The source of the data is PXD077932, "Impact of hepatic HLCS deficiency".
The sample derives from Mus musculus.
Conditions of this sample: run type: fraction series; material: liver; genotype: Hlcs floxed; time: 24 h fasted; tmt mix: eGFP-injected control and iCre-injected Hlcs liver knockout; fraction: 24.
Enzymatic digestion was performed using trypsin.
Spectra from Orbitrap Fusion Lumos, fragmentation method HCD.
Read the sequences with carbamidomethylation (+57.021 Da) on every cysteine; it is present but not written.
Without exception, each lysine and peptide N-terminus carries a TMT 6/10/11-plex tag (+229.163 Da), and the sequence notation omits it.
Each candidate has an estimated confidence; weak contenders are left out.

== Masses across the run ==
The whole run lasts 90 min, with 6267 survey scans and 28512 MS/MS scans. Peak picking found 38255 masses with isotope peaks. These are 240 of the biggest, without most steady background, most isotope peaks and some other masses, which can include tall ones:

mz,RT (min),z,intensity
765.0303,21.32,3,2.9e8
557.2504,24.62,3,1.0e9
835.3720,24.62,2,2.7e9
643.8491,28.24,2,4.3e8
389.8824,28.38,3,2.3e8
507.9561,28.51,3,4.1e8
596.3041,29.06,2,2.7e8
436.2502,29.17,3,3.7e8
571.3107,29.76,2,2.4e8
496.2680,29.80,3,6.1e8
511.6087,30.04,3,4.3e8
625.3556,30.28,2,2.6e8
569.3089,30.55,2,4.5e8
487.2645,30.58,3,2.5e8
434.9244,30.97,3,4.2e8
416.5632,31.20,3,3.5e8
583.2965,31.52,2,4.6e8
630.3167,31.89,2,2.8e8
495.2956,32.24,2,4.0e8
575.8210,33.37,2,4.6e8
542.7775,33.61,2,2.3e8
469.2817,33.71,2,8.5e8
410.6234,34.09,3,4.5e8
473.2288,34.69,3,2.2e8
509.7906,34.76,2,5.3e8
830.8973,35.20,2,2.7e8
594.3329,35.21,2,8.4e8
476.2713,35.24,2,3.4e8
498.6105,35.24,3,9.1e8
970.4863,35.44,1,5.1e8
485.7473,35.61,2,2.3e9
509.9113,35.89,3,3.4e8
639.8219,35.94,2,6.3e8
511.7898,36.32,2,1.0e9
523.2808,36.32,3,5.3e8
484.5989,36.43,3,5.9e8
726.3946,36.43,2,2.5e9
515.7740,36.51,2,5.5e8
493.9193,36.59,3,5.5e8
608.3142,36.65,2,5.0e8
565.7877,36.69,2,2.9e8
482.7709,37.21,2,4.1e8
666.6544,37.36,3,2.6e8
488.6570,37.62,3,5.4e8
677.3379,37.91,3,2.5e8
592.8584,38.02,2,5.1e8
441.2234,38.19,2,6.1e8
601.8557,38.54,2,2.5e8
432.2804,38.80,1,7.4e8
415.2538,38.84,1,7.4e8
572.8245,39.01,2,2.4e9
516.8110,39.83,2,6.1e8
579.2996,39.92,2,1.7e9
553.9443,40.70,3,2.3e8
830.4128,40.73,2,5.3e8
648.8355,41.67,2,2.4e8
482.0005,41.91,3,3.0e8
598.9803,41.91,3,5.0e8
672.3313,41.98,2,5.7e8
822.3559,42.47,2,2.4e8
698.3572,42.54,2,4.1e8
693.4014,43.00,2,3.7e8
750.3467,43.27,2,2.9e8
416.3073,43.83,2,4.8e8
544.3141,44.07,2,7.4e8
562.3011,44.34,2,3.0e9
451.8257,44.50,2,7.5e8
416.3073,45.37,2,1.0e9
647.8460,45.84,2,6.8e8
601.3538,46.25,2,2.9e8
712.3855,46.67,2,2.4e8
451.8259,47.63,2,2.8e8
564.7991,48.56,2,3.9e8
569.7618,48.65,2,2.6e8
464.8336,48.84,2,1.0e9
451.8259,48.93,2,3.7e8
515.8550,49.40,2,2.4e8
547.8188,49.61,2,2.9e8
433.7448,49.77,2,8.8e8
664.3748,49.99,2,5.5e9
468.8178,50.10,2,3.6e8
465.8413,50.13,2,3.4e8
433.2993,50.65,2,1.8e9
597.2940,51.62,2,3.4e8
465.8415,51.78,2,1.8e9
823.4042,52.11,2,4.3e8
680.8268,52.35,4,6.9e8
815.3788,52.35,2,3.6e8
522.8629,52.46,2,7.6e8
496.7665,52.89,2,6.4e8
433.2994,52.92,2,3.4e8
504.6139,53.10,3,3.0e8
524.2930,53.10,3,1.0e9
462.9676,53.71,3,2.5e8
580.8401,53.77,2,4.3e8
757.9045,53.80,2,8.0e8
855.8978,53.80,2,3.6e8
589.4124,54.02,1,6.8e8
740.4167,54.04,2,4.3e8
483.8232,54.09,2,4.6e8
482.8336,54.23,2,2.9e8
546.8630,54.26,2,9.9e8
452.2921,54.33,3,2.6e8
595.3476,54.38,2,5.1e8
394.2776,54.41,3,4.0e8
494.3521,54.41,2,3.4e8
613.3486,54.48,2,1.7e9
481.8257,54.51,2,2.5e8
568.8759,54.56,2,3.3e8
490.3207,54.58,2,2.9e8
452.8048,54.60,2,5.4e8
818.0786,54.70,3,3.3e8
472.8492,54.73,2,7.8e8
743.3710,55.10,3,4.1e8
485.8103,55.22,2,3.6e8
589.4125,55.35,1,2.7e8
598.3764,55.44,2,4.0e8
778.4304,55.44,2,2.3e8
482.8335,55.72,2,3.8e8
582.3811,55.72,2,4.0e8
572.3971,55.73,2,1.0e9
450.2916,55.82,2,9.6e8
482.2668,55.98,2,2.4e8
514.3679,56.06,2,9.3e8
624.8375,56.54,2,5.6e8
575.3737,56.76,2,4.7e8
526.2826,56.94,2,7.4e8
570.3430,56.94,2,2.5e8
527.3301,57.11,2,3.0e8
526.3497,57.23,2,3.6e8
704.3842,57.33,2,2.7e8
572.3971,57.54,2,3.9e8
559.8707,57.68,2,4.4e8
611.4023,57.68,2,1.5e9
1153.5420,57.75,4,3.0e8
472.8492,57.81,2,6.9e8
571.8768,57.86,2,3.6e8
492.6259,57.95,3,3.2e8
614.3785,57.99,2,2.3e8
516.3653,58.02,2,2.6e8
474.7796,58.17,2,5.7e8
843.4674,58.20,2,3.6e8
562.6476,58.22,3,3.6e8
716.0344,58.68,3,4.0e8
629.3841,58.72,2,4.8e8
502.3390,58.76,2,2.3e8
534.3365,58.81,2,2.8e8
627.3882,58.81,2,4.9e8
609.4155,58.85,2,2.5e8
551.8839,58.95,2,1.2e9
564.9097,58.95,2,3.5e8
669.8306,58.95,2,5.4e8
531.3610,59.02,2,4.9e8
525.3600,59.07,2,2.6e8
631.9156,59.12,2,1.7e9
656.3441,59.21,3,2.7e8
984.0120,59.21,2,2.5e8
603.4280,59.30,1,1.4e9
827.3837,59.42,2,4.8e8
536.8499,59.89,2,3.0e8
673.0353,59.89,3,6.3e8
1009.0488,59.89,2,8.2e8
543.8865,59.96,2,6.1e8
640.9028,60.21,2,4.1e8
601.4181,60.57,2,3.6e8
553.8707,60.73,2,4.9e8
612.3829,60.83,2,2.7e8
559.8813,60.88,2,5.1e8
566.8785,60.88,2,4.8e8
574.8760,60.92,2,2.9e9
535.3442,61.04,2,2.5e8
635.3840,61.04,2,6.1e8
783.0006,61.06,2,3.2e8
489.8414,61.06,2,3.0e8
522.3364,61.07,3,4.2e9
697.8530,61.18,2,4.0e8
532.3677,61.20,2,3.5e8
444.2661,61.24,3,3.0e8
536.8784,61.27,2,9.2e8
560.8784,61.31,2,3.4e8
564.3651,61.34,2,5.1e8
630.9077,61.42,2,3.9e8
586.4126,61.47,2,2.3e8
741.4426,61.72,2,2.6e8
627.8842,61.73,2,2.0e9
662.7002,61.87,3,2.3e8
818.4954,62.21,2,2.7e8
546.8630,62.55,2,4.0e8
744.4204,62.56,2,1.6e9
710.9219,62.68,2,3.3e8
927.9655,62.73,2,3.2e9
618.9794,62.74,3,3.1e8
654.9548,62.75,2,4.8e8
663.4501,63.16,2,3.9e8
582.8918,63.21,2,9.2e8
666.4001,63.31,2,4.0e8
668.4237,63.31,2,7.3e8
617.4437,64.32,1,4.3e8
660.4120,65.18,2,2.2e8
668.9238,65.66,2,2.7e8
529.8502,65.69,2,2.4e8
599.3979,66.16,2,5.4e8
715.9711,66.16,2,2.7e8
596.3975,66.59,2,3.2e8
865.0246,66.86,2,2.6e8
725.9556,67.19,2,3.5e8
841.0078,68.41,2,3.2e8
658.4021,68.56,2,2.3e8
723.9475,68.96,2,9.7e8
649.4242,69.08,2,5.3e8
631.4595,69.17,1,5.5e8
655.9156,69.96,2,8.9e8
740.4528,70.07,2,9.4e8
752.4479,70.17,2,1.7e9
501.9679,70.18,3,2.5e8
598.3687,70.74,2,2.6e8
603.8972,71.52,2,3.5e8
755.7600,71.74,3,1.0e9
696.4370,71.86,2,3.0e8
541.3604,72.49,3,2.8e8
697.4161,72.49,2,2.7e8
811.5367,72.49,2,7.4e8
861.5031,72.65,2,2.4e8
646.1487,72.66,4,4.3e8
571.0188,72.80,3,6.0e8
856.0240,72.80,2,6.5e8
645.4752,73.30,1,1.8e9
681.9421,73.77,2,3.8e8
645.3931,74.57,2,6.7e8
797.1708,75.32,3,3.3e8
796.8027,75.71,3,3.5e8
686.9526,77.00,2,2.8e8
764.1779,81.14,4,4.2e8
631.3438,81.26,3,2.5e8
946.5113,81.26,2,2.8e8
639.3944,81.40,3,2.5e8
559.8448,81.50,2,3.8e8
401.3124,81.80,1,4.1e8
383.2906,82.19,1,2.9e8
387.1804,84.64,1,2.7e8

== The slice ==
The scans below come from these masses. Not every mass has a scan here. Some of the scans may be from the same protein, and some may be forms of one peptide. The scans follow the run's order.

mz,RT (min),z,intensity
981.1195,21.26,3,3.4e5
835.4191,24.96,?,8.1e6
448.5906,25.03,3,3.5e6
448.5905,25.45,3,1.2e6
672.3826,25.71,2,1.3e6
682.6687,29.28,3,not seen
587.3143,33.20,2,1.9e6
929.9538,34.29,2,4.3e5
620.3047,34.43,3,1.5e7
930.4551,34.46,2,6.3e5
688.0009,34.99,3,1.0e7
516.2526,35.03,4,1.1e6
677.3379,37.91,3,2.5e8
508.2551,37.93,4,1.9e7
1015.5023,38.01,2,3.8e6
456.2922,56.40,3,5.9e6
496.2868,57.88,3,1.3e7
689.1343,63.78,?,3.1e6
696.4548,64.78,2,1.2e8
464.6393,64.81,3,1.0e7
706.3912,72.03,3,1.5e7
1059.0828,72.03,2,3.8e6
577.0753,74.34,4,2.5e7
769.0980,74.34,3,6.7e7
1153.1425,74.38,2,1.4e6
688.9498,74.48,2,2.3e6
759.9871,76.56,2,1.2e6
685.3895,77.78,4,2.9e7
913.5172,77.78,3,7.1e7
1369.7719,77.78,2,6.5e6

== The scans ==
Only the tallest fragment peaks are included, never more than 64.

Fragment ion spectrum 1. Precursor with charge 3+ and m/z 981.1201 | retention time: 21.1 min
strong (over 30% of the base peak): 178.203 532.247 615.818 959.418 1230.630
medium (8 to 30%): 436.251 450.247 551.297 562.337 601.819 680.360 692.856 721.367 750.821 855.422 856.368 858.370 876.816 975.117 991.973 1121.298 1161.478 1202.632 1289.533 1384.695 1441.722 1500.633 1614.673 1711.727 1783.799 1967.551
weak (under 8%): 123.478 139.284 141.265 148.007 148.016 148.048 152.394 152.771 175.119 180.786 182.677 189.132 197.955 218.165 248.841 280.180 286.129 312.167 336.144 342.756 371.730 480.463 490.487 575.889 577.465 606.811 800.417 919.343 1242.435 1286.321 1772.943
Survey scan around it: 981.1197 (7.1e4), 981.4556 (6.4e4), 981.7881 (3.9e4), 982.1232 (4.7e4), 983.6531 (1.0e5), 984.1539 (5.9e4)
Rank 1: RQQQETTEPGGPGGGASDTGGPDGGGGER
Est. probability: 0.90
From: E3 ubiquitin-protein ligase RING1 (Ring1, O35730)
Fragment ions: 1230.630 b8, 959.418 y11, 615.818 b8^2, 532.247 y6, 1202.632 a8, 1711.727 y21, 750.821 y18^2, 721.367 b11^2, 1161.478 y13, 858.370 y10, 1441.722 b11, 856.368 y21^2, 855.422 b15^2, 1289.533 y15, 692.856 b10^2, 551.297 b7^2, 1614.673 y20, 1500.633 y18, 975.117 precursor-18^3, 991.973 b18^2, 1384.695 b10, 450.247 b5^2, 606.811 b8-18^2, 175.119 y1

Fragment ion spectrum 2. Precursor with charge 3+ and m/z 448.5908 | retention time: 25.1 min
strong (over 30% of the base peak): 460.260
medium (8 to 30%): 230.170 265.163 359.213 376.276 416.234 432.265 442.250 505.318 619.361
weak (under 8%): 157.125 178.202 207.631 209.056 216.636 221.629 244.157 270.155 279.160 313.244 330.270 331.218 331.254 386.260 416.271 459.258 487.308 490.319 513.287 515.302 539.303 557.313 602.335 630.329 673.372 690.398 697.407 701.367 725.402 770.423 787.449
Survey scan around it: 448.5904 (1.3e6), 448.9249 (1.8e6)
Rank 1: ETPPANEK
Est. probability: 0.99
From: 5-aminolevulinate synthase, non-specific, mitochondrial (Alas1, Q8VC19)
Fragment ions: 460.260 b2, 376.276 y1, 230.170 tag ion, 359.213 b1, 619.361 y3, 442.250 b2-18, 505.318 y2, 432.265 a2, 673.372 y4-17, 725.402 b5, 602.335 y3-17, 690.398 y4, 770.423 y5-17, 487.308 y2-18, 331.218 a1, 697.407 a5, 539.303 b3-18, 787.449 y5, 557.313 b3, 244.157 y2-18^2

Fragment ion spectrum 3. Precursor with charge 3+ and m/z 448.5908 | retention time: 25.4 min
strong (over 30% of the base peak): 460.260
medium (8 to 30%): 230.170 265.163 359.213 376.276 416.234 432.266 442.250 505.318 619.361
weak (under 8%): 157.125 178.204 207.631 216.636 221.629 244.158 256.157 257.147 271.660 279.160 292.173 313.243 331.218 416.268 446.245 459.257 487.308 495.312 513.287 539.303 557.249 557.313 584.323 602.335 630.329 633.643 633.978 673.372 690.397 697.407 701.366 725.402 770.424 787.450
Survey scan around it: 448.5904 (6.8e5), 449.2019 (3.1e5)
Same precursor as scan 2 and at about the same time. Shared peaks include scan 2's b2, b3, b5, y1, y2, y3, y4 and y5.
Rank 1: ETPPANEK
Est. probability: 0.99
From: 5-aminolevulinate synthase, non-specific, mitochondrial (Alas1, Q8VC19)
Fragment ions: 460.260 b2, 376.276 y1, 230.170 tag ion, 359.213 b1, 619.361 y3, 442.250 b2-18, 505.318 y2, 432.266 a2, 673.372 y4-17, 602.335 y3-17, 725.402 b5, 770.424 y5-17, 690.397 y4, 697.407 a5, 487.308 y2-18, 331.218 a1, 539.303 b3-18, 787.450 y5, 557.313 b3, 244.158 y2-18^2

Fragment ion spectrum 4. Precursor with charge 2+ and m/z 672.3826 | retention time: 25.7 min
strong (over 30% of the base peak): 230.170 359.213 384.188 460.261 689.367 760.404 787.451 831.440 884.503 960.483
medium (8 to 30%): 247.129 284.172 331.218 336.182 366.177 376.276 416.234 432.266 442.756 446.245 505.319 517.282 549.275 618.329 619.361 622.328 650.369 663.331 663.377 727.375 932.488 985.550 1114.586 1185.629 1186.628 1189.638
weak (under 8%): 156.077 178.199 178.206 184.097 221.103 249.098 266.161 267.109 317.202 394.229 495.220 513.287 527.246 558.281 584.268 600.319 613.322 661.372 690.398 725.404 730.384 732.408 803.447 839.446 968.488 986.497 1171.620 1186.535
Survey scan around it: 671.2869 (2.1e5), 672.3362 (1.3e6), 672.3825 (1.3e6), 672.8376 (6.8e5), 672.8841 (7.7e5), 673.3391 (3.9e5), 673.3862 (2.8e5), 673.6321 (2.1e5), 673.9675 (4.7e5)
The same neutral mass as scan 2, in a different charge state. Shared peaks include scan 2's b1, b2, b5, y1, y2, y3, y4 and y5.
Rank 1: ETPPANEK
Est. probability: 0.99
From: 5-aminolevulinate synthase, non-specific, mitochondrial (Alas1, Q8VC19)
Fragment ions: 884.503 y6, 230.170 tag ion, 359.213 b1, 787.451 y5, 460.261 b2, 985.550 y7, 442.756 y6^2, 376.276 y1, 432.266 a2, 331.218 a1, 619.361 y3, 663.377 precursor-18^2, 505.319 y2, 968.488 b7, 394.229 y5^2, 690.398 y4, 725.404 b5, 839.446 b6

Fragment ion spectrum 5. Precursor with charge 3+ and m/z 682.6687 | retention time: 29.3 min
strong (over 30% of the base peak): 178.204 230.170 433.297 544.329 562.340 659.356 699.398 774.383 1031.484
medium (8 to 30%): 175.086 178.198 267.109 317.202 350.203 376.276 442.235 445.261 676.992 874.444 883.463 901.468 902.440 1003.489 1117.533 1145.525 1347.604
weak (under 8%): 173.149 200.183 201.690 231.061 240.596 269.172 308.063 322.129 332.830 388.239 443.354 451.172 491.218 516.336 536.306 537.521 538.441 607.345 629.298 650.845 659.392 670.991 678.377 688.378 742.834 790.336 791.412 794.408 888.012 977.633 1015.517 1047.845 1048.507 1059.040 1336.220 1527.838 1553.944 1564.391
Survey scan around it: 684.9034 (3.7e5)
Rank 1: SAGVDDQENW[+15.9949]HEGK
Est. probability: 0.90
From: Cytosol aminopeptidase (Lap3, Q9CPY7)
Fragment ions: 562.340 y3, 433.297 y2, 774.383 b6, 659.356 b5, 544.329 b4, 699.398 y4, 230.170 tag ion, 1031.484 b8, 1145.525 b9, 350.203 y4^2, 902.440 b7, 376.276 y1, 445.261 b3, 1347.604 b10, 442.235 y5-18^2, 883.463 y5-18, 317.202 b1, 1117.533 a9, 1003.489 a8, 874.444 a7, 267.109 int HE, 676.992 precursor-17^3, 901.468 y5, 231.061 int DD, 742.834 b11^2, 1015.517 y6, 388.239 b2, 516.336 a4

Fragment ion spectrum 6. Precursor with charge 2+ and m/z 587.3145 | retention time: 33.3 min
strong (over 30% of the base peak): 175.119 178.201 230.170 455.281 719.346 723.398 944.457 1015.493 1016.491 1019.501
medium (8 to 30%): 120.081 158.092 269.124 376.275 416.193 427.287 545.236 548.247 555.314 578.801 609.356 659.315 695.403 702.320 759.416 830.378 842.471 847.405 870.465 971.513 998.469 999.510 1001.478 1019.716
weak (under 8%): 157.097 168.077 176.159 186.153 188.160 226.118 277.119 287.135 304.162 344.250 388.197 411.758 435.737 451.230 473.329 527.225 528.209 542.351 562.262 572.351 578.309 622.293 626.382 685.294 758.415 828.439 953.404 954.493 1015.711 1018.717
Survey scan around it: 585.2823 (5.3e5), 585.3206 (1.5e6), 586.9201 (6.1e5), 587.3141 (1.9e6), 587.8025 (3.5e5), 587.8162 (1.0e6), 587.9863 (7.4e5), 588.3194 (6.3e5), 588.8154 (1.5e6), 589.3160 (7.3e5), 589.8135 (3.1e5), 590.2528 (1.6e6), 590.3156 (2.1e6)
Rank 1: PQPGNFER
Est. probability: 0.99
From: Sorting and assembly machinery component 50 homolog (Samm50, Q8BGH2)
Fragment ions: 230.170 tag ion, 455.281 b2, 719.346 y6, 723.398 b5, 175.119 y1, 427.287 a2, 120.081 imm(F), 702.320 y6-17, 870.465 b6, 269.124 int PGN, 971.513 a7, 999.510 b7, 842.471 a6, 609.356 b4, 847.405 y7, 545.236 int PGNFE, 158.092 y1-17, 578.801 precursor-17^2, 695.403 a5, 830.378 y7-17, 548.247 y4-17, 416.193 int PGNF, 578.309 precursor-18^2, 622.293 y5, 287.135 y2-17, 451.230 y3, 304.162 y2

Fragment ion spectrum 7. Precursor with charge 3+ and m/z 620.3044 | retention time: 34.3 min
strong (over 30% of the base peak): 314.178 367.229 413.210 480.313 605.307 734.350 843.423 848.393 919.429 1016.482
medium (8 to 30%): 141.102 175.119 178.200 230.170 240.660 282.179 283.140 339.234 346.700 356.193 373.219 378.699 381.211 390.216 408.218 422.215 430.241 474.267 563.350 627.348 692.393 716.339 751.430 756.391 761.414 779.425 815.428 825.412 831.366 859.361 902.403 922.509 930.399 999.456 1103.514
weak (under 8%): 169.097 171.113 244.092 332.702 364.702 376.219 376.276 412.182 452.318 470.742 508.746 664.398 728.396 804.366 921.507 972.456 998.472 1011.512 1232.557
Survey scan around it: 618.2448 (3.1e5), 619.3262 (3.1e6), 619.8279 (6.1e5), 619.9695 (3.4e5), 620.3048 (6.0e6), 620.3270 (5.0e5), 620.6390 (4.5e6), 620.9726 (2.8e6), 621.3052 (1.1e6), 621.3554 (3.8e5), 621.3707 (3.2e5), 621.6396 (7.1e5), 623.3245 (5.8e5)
Rank 1: HLM[+15.9949]ESPANEMTPTR
Est. probability: 0.99
From: Cytosol aminopeptidase (Lap3, Q9CPY7)
Fragment ions: 1016.482 y9, 367.229 b1, 848.393 y7, 480.313 b2, 919.429 y8, 605.307 y5, 314.178 b3^2, 413.210 b5-18^2, 843.423 b5, 734.350 y6, 378.699 b4^2, 373.219 y3, 422.215 b5^2, 356.193 y3-17, 474.267 y4, 779.425 b5-64, 756.391 b4, 825.412 b5-18, 692.393 b4-64, 627.348 b3, 240.660 b2^2, 999.456 y9-17, 230.170 tag ion, 563.350 b3-64, 339.234 a1, 175.119 y1, 831.366 y7-17, 283.140 int PAN, 815.428 a5, 141.102 int PA-28, 1103.514 y10, 716.339 y6-18, 902.403 y8-17, 169.097 int PA, 1232.557 y11, 244.092 int NE, 728.396 a4, 452.318 a2, 412.182 int PANE, 1011.512 b7, 470.742 b6^2, 998.472 y9-18, 508.746 y9^2

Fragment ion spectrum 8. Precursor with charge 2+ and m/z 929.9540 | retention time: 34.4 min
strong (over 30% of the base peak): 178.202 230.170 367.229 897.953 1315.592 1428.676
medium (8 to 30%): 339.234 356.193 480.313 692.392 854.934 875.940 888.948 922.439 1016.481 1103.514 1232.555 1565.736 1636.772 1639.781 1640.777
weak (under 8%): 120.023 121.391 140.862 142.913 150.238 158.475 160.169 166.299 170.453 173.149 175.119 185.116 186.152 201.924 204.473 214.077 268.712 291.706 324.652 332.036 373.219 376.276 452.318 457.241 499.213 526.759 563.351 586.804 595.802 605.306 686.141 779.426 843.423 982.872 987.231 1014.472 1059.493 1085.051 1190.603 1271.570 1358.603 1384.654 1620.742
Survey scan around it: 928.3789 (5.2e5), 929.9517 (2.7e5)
The same neutral mass as scan 7, at another charge and at about the same time. Shared peaks include that scan's b2, b5, y1, y3, y5, y9, y10 and y11.
Rank 1: HLM[+15.9949]ESPANEMTPTR
Est. probability: 0.99
From: Cytosol aminopeptidase (Lap3, Q9CPY7)
Fragment ions: 897.953 precursor-64^2, 1315.592 y12-64, 1428.676 y13-64, 230.170 tag ion, 367.229 b1, 1103.514 y10, 339.234 a1, 1016.481 y9, 480.313 b2, 1565.736 b12-18, 1232.555 y11, 692.392 b4-64, 356.193 y3-17, 779.426 b5-64, 373.219 y3, 1190.603 b9-64, 605.306 y5, 563.351 b3-64, 843.423 b5, 452.318 a2, 457.241 y4-17, 175.119 y1

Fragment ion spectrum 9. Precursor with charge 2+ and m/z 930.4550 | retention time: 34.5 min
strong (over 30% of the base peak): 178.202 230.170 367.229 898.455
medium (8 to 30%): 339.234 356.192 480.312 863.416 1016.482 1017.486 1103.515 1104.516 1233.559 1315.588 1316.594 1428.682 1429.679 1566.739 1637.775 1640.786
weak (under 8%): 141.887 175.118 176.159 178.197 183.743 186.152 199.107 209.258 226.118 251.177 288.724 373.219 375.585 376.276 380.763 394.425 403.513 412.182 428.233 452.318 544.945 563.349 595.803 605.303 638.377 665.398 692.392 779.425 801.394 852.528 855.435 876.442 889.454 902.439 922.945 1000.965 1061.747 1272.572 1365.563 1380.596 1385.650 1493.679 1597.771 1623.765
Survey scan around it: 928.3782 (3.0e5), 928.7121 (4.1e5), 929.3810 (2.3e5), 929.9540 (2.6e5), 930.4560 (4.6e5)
Rank 1: HLM[+15.9949]ESPANEMTPTR with an M+1 precursor
Est. probability: 0.99
From: Cytosol aminopeptidase (Lap3, Q9CPY7)
Fragment ions: 230.170 tag ion, 367.229 b1, 1316.594 y12-64 13C, 1429.679 y13-64 13C, 339.234 a1, 1104.516 y10 13C, 480.312 b2, 1017.486 y9 13C, 1315.588 y12-64, 1103.515 y10, 1428.682 y13-64, 356.192 y3-17, 1016.482 y9, 373.219 y3, 563.349 b3-64, 779.425 b5-64, 692.392 b4-64, 175.118 y1, 452.318 a2, 605.303 y5

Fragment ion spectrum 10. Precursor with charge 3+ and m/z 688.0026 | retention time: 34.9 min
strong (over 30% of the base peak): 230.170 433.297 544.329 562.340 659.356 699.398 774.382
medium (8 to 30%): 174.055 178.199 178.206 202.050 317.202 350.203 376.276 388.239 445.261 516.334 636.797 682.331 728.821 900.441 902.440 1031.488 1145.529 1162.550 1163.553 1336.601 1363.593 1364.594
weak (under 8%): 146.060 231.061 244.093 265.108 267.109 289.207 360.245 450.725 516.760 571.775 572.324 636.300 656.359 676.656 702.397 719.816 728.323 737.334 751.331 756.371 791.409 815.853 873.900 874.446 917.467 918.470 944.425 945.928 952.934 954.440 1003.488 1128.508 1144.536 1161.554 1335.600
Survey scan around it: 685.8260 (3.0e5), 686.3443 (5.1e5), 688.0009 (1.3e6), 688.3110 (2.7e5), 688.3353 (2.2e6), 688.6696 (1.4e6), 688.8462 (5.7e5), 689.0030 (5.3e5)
Against scan 5, this peptide measures about 16.00 Da heavier. Shared peaks include that scan's b7, b8, b9, y1, y2, y3, y4 and y4^2. Moved by the same mass: scan 5's b10 to 1363.593, y5 to 917.467.
Rank 1: SAGVDDQENW[+31.9898]HEGK
Est. probability: 0.90
From: Cytosol aminopeptidase (Lap3, Q9CPY7)
Fragment ions: 433.297 y2, 562.340 y3, 774.382 b6, 659.356 b5, 544.329 b4, 230.170 tag ion, 699.398 y4, 445.261 b3, 902.440 b7, 1031.488 b8, 1145.529 b9, 376.276 y1, 350.203 y4^2, 317.202 b1, 516.334 a4, 388.239 b2, 900.441 y5-17, 682.331 precursor-17^3, 636.797 y8-17^2 13C, 1363.593 b10, 231.061 int DD, 636.300 y8-17^2, 1003.488 a8, 244.093 int DQ, 918.470 y5 13C, 874.446 a7, 1128.508 b9-17, 917.467 y5, 267.109 int HE, 1335.600 a10, 450.725 y5-17^2, 360.245 a2, 289.207 a1, 756.371 b6-18, 571.775 y7-18^2

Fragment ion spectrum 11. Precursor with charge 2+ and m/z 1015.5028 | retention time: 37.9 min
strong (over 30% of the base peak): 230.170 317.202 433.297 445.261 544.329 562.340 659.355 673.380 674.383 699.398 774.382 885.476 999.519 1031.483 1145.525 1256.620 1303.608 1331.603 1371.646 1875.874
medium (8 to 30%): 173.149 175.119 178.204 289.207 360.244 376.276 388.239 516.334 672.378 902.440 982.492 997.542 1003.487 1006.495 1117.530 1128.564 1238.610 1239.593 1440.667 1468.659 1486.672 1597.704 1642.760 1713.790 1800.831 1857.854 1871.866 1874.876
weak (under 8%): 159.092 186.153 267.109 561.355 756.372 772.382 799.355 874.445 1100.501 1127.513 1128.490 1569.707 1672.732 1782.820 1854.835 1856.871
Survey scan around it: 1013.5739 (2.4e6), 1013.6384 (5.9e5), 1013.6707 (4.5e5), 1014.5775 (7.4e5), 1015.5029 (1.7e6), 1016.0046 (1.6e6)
Against scan 5, the neutral mass is about 15.99 Da lighter. Shared peaks include scan 5's b6, b7, b8, b9, y1, y2, y3 and y4. Shifted by that mass: that scan's b10 to 1331.603, y5 to 885.476, y6 to 999.519.
Rank 1: SAGVDDQENWHEGK
Est. probability: 0.99
From: Cytosol aminopeptidase (Lap3, Q9CPY7)
Fragment ions: 774.382 b6, 699.398 y4, 230.170 tag ion, 433.297 y2, 1145.525 b9, 562.340 y3, 659.355 b5, 1031.483 b8, 885.476 y5, 1331.603 b10, 1303.608 a10, 1256.620 y8, 544.329 b4, 1371.646 y9, 445.261 b3, 999.519 y6, 317.202 b1, 1006.495 precursor-18^2, 1239.593 y8-17, 1468.659 b11, 902.440 b7, 388.239 b2, 376.276 y1, 1597.704 b12, 1486.672 y10, 516.334 a4, 1117.530 a9, 1642.760 y12, 289.207 a1, 360.244 a2, 1003.487 a8, 1128.564 y7, 1713.790 y13, 1440.667 a11, 1238.610 y8-18, 982.492 y6-17, 1127.513 b9-18, 874.445 a7, 756.372 b6-18, 1128.490 b9-17, 799.355 b12^2, 159.092 imm(W), 267.109 int HE, 1569.707 a12

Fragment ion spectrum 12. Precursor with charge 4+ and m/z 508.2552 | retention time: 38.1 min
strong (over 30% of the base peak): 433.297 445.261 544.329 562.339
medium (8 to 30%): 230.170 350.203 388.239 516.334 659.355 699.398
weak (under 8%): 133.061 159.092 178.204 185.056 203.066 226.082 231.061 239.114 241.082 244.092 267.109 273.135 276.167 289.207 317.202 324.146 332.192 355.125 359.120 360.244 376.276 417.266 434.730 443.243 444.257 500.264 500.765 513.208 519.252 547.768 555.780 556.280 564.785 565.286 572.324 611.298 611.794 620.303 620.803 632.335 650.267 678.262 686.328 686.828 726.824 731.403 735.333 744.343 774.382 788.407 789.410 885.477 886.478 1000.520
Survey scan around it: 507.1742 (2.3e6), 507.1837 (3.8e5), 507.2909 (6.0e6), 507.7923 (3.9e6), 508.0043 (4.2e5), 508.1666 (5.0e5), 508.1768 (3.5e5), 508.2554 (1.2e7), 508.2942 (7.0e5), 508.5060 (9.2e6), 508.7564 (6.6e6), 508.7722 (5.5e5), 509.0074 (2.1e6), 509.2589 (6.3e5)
Same neutral mass as scan 11, in a different charge state and at about the same time. The peaks in common include scan 11's b4, b5, b6, y1, y2, y3, y4 and y5.
Rank 1: SAGVDDQENWHEGK
Est. probability: 0.99
From: Cytosol aminopeptidase (Lap3, Q9CPY7)
Fragment ions: 445.261 b3, 562.339 y3, 433.297 y2, 544.329 b4, 699.398 y4, 388.239 b2, 350.203 y4^2, 516.334 a4, 659.355 b5, 230.170 tag ion, 317.202 b1, 159.092 imm(W), 417.266 a3, 620.803 y8-17^2 13C, 620.303 y8-17^2, 774.382 b6, 360.244 a2, 231.061 int DD, 376.276 y1, 244.092 int DQ, 267.109 int HE, 885.477 y5, 434.730 y5-17^2, 443.243 y5^2, 500.765 y6^2 13C, 324.146 int WH, 500.264 y6^2, 203.066 int DD-28, 564.785 y7^2, 555.780 y7-18^2, 289.207 a1, 686.828 y9^2 13C, 686.328 y9^2, 735.333 y10-17^2, 359.120 int DDQ, 239.114 int HE-28

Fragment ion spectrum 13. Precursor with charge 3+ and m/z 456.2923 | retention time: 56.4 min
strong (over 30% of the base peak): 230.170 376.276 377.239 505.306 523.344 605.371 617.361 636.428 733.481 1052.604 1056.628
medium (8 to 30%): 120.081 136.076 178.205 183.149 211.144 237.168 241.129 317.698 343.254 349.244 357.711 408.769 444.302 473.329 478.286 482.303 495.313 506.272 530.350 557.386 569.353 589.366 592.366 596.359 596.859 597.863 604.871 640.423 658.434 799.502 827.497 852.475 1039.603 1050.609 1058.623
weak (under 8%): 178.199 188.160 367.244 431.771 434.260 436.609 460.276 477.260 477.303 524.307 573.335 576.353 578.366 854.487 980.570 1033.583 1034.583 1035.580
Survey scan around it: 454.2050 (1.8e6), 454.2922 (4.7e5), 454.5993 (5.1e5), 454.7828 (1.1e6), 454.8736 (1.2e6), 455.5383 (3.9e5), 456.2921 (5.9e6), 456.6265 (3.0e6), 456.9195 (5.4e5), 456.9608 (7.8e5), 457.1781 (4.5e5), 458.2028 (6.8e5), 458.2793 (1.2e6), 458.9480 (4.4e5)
Rank 1: FTRPLFK
Est. probability: 0.99
From: Leukotriene A-4 hydrolase (Lta4h, P24527)
Fragment ions: 523.344 y2, 617.361 b3-17, 230.170 tag ion, 376.276 y1, 733.481 y4, 377.239 b1, 636.428 y3, 120.081 imm(F), 478.286 b2, 317.698 b3^2, 827.497 b5-17, 349.244 a1, 357.711 b4-17^2, 460.276 b2-18, 367.244 y4^2

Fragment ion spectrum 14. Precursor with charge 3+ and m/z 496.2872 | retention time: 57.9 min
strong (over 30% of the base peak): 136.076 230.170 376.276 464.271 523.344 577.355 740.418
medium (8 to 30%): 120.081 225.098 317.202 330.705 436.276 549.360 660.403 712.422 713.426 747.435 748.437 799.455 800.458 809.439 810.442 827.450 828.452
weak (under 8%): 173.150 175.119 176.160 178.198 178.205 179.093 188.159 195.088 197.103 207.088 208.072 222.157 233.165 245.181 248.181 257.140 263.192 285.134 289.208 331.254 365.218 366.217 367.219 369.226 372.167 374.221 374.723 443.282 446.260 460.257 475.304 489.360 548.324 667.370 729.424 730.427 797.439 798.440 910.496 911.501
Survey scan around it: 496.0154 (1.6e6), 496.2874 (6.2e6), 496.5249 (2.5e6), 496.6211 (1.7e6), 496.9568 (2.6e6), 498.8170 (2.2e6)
Rank 1: SFLYSHFK
Est. probability: 0.99
From: Leukotriene A-4 hydrolase (Lta4h, P24527)
Fragment ions: 523.344 y2, 577.355 b3, 464.271 b2, 376.276 y1, 136.076 imm(Y), 230.170 tag ion, 740.418 b4, 827.450 b5, 317.202 b1, 549.360 a3, 436.276 a2, 809.439 b5-18, 330.705 y3^2, 660.403 y3, 712.422 a4, 747.435 y4, 120.081 imm(F), 225.098 int SH, 799.455 a5, 197.103 int SH-28, 285.134 int HF, 257.140 int HF-28, 446.260 b2-18, 289.208 a1, 207.088 int SH-18, 910.496 y5, 729.424 y4-18, 374.221 y4^2, 372.167 int SHF, 365.218 y4-18^2

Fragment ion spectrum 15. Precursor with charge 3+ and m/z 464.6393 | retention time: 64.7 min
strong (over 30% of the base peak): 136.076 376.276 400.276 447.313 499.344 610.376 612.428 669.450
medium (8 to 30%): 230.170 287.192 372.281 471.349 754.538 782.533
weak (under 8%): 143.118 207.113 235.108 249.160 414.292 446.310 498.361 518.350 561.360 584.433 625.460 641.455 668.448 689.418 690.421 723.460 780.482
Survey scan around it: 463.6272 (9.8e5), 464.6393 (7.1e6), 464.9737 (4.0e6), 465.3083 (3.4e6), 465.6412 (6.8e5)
Rank 1: GLVLGIYAK
Est. probability: 0.99
From: Cytosol aminopeptidase (Lap3, Q9CPY7)
Fragment ions: 669.450 b5, 447.313 y2, 499.344 b3, 136.076 imm(Y), 610.376 y3, 376.276 y1, 400.276 b2, 612.428 b4, 471.349 a3, 372.281 a2, 230.170 tag ion, 782.533 b6, 754.538 a6, 287.192 b1, 207.113 int YA-28, 584.433 a4, 780.482 y5, 641.455 a5, 723.460 y4, 235.108 int YA

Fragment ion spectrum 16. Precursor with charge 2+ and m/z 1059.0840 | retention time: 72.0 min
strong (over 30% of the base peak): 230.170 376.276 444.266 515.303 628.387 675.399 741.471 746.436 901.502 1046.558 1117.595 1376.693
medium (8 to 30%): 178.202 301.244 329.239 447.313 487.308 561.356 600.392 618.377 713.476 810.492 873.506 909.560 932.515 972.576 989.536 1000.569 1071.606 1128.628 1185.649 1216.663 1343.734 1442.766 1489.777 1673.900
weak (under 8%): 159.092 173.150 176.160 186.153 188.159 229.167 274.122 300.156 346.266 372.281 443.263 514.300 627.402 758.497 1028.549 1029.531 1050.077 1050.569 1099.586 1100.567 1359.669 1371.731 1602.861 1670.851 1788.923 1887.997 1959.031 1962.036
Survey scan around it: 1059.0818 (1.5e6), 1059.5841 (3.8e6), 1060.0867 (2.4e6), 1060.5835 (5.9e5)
Rank 1: VDAILCVAGGWAGGNAK
Est. probability: 0.99
From: Dihydropteridine reductase (Qdpr, Q8BVI4)
Fragment ions: 515.303 b3, 444.266 b2, 628.387 b4, 230.170 tag ion, 741.471 b5, 1117.595 y10, 901.502 b6, 1046.558 y9, 675.399 y5, 746.436 y6, 1376.693 y12, 376.276 y1, 600.392 a4, 1489.777 y13, 1071.606 b8, 1000.569 b7, 447.313 y2, 873.506 a6, 989.536 y8, 329.239 b1, 1216.663 y11, 618.377 y4, 301.244 a1, 1185.649 b10, 932.515 y7, 487.308 a3, 1128.628 b9, 561.356 y3, 1343.734 a11, 1673.900 y15, 972.576 a7, 713.476 a5, 1442.766 b12, 1602.861 y14, 1788.923 y16, 1371.731 b11, 1029.531 y9-17, 1359.669 y12-17, 1050.569 precursor-17^2, 159.092 imm(W), 1670.851 b15, 1100.567 y10-17, 300.156 int DAI, 1050.077 precursor-18^2, 274.122 int LC

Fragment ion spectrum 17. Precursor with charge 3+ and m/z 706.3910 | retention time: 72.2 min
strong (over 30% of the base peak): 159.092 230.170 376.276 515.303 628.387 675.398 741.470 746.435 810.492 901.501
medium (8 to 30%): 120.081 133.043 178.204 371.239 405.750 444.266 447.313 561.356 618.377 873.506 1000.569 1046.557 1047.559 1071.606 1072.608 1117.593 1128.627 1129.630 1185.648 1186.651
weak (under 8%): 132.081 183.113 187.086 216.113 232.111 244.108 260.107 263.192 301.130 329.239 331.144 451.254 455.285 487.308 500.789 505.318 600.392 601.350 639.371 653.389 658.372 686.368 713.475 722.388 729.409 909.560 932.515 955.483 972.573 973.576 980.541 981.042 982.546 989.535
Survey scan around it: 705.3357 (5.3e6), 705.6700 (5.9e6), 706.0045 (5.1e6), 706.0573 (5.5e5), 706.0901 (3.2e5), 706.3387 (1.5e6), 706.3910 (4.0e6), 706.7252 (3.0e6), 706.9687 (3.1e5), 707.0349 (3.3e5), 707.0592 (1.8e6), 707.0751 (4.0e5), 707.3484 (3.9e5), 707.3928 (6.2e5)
Same neutral mass as scan 16, in a different charge state and at about the same time. Shared peaks include scan 16's y3, y4, y5, y6, y7, y8, y9 and y10.
Rank 1: VDAILCVAGGWAGGNAK
Est. probability: 0.99
From: Dihydropteridine reductase (Qdpr, Q8BVI4)
Fragment ions: 675.398 y5, 628.387 b4, 741.470 b5, 746.435 y6, 159.092 imm(W), 901.501 b6, 376.276 y1, 515.303 b3, 230.170 tag ion, 1186.651 b10 13C, 447.313 y2, 618.377 y4, 1185.648 b10, 1000.569 b7, 444.266 b2, 1072.608 b8 13C, 1071.606 b8, 1047.559 y9 13C, 1129.630 b9 13C, 561.356 y3, 133.043 imm(C(cam)), 873.506 a6, 1128.627 b9, 1046.557 y9, 1117.593 y10, 600.392 a4, 658.372 y5-17, 989.535 y8, 932.515 y7, 329.239 b1, 487.308 a3, 244.108 int GW, 301.130 int GGW, 232.111 int CV-28, 729.409 y6-17, 331.144 int CVA, 216.113 int GW-28, 973.576 a7 13C, 713.475 a5, 601.350 y4-17, 260.107 int CV, 972.573 a7

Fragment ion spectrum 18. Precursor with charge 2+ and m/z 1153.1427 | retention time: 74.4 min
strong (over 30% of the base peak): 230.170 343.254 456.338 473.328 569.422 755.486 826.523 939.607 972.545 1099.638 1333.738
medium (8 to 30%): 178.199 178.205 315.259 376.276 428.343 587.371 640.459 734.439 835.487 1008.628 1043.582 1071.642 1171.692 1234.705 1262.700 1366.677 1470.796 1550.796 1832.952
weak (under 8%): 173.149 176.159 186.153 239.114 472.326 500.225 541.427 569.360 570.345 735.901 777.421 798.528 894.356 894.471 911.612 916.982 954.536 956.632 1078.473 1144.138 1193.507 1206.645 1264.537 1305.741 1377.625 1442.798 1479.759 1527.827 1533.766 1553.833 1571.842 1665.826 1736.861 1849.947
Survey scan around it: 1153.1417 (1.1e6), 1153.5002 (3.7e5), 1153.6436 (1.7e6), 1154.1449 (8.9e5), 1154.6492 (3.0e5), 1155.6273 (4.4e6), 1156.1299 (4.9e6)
Rank 1: LILADALCYAHTFNPK
Est. probability: 0.99
From: Cytosol aminopeptidase (Lap3, Q9CPY7)
Fragment ions: 473.328 y2, 755.486 b5, 230.170 tag ion, 343.254 b1, 456.338 b2, 826.523 b6, 1333.738 b10, 569.422 b3, 939.607 b7, 1099.638 b8, 972.545 y6, 835.487 y5, 315.259 a1, 1262.700 b9, 734.439 y4, 640.459 b4, 587.371 y3, 376.276 y1, 1832.952 b14, 1470.796 b11, 1550.796 y11, 1043.582 y7, 428.343 a2, 1071.642 a8, 1366.677 y9, 1234.705 a9, 1665.826 y12, 1206.645 y8, 1736.861 y13, 1479.759 y10, 1442.798 a11, 1849.947 y14, 777.421 b12-18^2, 570.345 y3-17, 735.901 b11^2, 1571.842 b12, 500.225 int HTFN, 239.114 int HT, 541.427 a3, 911.612 a7, 916.982 b14^2, 798.528 a6, 954.536 y6-18, 1553.833 b12-18, 1144.138 precursor-18^2, 569.360 y3-18, 1305.741 a10, 1533.766 y11-17

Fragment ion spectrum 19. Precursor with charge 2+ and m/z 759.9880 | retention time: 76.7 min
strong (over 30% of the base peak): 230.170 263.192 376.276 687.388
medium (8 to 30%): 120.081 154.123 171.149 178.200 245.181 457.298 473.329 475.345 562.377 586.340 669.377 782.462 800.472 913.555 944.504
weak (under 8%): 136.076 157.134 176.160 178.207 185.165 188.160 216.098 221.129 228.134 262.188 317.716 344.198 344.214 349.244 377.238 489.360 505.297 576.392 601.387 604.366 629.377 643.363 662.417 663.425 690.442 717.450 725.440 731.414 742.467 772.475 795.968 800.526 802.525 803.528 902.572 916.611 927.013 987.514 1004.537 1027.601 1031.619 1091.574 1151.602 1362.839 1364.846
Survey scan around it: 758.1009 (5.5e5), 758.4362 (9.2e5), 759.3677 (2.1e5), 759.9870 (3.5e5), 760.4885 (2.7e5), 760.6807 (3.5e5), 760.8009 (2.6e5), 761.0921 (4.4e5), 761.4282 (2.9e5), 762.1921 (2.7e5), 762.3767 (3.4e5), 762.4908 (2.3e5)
Rank 1: FQVLLAELK
Est. probability: 0.70
From: COMM domain-containing protein 4 (Commd4, Q9CQ02), if the peptide is right
Fragment ions: 376.276 y1, 230.170 tag ion, 120.081 imm(F), 505.297 b2, 717.450 b4, 489.360 y2, 604.366 b3, 377.238 b1, 802.525 y5, 349.244 a1

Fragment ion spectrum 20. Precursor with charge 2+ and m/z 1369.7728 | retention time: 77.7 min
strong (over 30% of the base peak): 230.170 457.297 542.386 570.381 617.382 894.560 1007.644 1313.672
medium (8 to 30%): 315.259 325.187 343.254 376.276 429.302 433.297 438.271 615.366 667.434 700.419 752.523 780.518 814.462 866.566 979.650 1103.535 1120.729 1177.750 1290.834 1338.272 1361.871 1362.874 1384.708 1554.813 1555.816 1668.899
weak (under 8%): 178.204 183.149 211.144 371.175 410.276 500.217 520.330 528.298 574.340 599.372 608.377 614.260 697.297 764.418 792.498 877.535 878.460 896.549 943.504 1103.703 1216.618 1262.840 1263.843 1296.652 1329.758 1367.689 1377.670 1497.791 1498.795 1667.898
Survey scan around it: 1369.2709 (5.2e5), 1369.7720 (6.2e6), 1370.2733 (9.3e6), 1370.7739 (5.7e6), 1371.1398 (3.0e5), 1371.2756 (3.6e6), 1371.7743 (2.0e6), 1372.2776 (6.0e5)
Rank 1: LNLPINIIGLAPLCENM[+15.9949]PSGK
Est. probability: 0.99
From: Cytosol aminopeptidase (Lap3, Q9CPY7)
Fragment ions: 457.297 b2, 570.381 b3, 617.382 y4, 894.560 b6, 542.386 a3, 1313.672 y10-64, 230.170 tag ion, 1007.644 b7, 700.419 y5-64, 343.254 b1, 1177.750 b9, 780.518 b5, 1120.729 b8, 1384.708 y11-64, 814.462 y6-64, 1555.816 y13-64 13C, 325.187 int NLP, 433.297 y2, 1290.834 b10, 1103.535 y8-64, 1362.874 b11 13C, 315.259 a1, 1554.813 y13-64, 667.434 b4, 1361.871 b11, 438.271 int NLPI, 752.523 a5, 429.302 a2, 376.276 y1, 979.650 a7, 1668.899 y14-64 13C, 866.566 a6, 943.504 y7-64, 1377.670 y10, 1667.898 y14-64, 183.149 int LP-28, 211.144 int LP, 1263.843 a10 13C, 1262.840 a10, 877.535 b6-17, 1103.703 b8-17, 500.217 int PLCE, 614.260 int PLCEN, 878.460 y6, 764.418 y5, 1498.795 y12-64 13C, 608.377 int PINIIG, 371.175 int PLC, 520.330 y3, 1216.618 y9-64, 1497.791 y12-64, 599.372 y4-18

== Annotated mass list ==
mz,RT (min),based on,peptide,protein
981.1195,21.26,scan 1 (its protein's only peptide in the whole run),RQQQETTEPGGPGGGASDTGGPDGGGGER,Ring1 (rests on one peptide)
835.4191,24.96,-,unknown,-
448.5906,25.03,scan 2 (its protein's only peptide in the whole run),ETPPANEK,Alas1 (rests on one peptide)
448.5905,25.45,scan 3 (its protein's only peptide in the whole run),ETPPANEK,Alas1 (rests on one peptide)
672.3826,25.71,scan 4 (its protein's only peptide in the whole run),ETPPANEK,Alas1 (rests on one peptide)
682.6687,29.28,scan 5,SAGVDDQENW[+15.9949]HEGK,Lap3
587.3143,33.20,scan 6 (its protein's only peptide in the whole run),PQPGNFER,Samm50 (rests on one peptide)
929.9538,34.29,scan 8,HLM[+15.9949]ESPANEMTPTR,Lap3
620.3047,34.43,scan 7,HLM[+15.9949]ESPANEMTPTR,Lap3
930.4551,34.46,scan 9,HLM[+15.9949]ESPANEMTPTR with an M+1 precursor,Lap3
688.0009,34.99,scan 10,SAGVDDQENW[+31.9898]HEGK,Lap3
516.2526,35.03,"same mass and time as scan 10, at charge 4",SAGVDDQENW[+31.9898]HEGK,Lap3
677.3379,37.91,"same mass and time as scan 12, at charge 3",SAGVDDQENWHEGK,Lap3
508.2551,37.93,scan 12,SAGVDDQENWHEGK,Lap3
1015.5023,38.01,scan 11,SAGVDDQENWHEGK,Lap3
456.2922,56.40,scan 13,FTRPLFK,Lta4h
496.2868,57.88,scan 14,SFLYSHFK,Lta4h
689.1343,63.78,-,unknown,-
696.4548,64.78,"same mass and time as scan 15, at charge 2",GLVLGIYAK,Lap3
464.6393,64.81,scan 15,GLVLGIYAK,Lap3
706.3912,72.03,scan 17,VDAILCVAGGWAGGNAK,Qdpr
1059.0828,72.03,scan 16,VDAILCVAGGWAGGNAK,Qdpr
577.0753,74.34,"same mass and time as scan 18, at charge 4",LILADALCYAHTFNPK,Lap3
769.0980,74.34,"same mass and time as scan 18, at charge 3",LILADALCYAHTFNPK,Lap3
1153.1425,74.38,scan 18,LILADALCYAHTFNPK,Lap3
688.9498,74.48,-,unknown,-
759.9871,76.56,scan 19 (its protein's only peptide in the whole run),FQVLLAELK (uncertain),"Commd4, if the peptide is right (rests on one peptide)"
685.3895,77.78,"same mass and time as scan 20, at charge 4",LNLPINIIGLAPLCENM[+15.9949]PSGK,Lap3
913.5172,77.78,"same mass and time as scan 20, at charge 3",LNLPINIIGLAPLCENM[+15.9949]PSGK,Lap3
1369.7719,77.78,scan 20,LNLPINIIGLAPLCENM[+15.9949]PSGK,Lap3

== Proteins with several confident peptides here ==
- Scans 5, 7, 8, 9, 10, 11, 12, 15, 18 and 20: 5 peptides of Cytosol aminopeptidase (Lap3, Q9CPY7). These scans cover residues 35-43, 105-118, 201-214, 322-342 and 369-384 of its 519 residues.
- Scans 13 and 14: 2 peptides of Leukotriene A-4 hydrolase (Lta4h, P24527). These scans cover residues 427-434 and 567-573 of its 611 residues.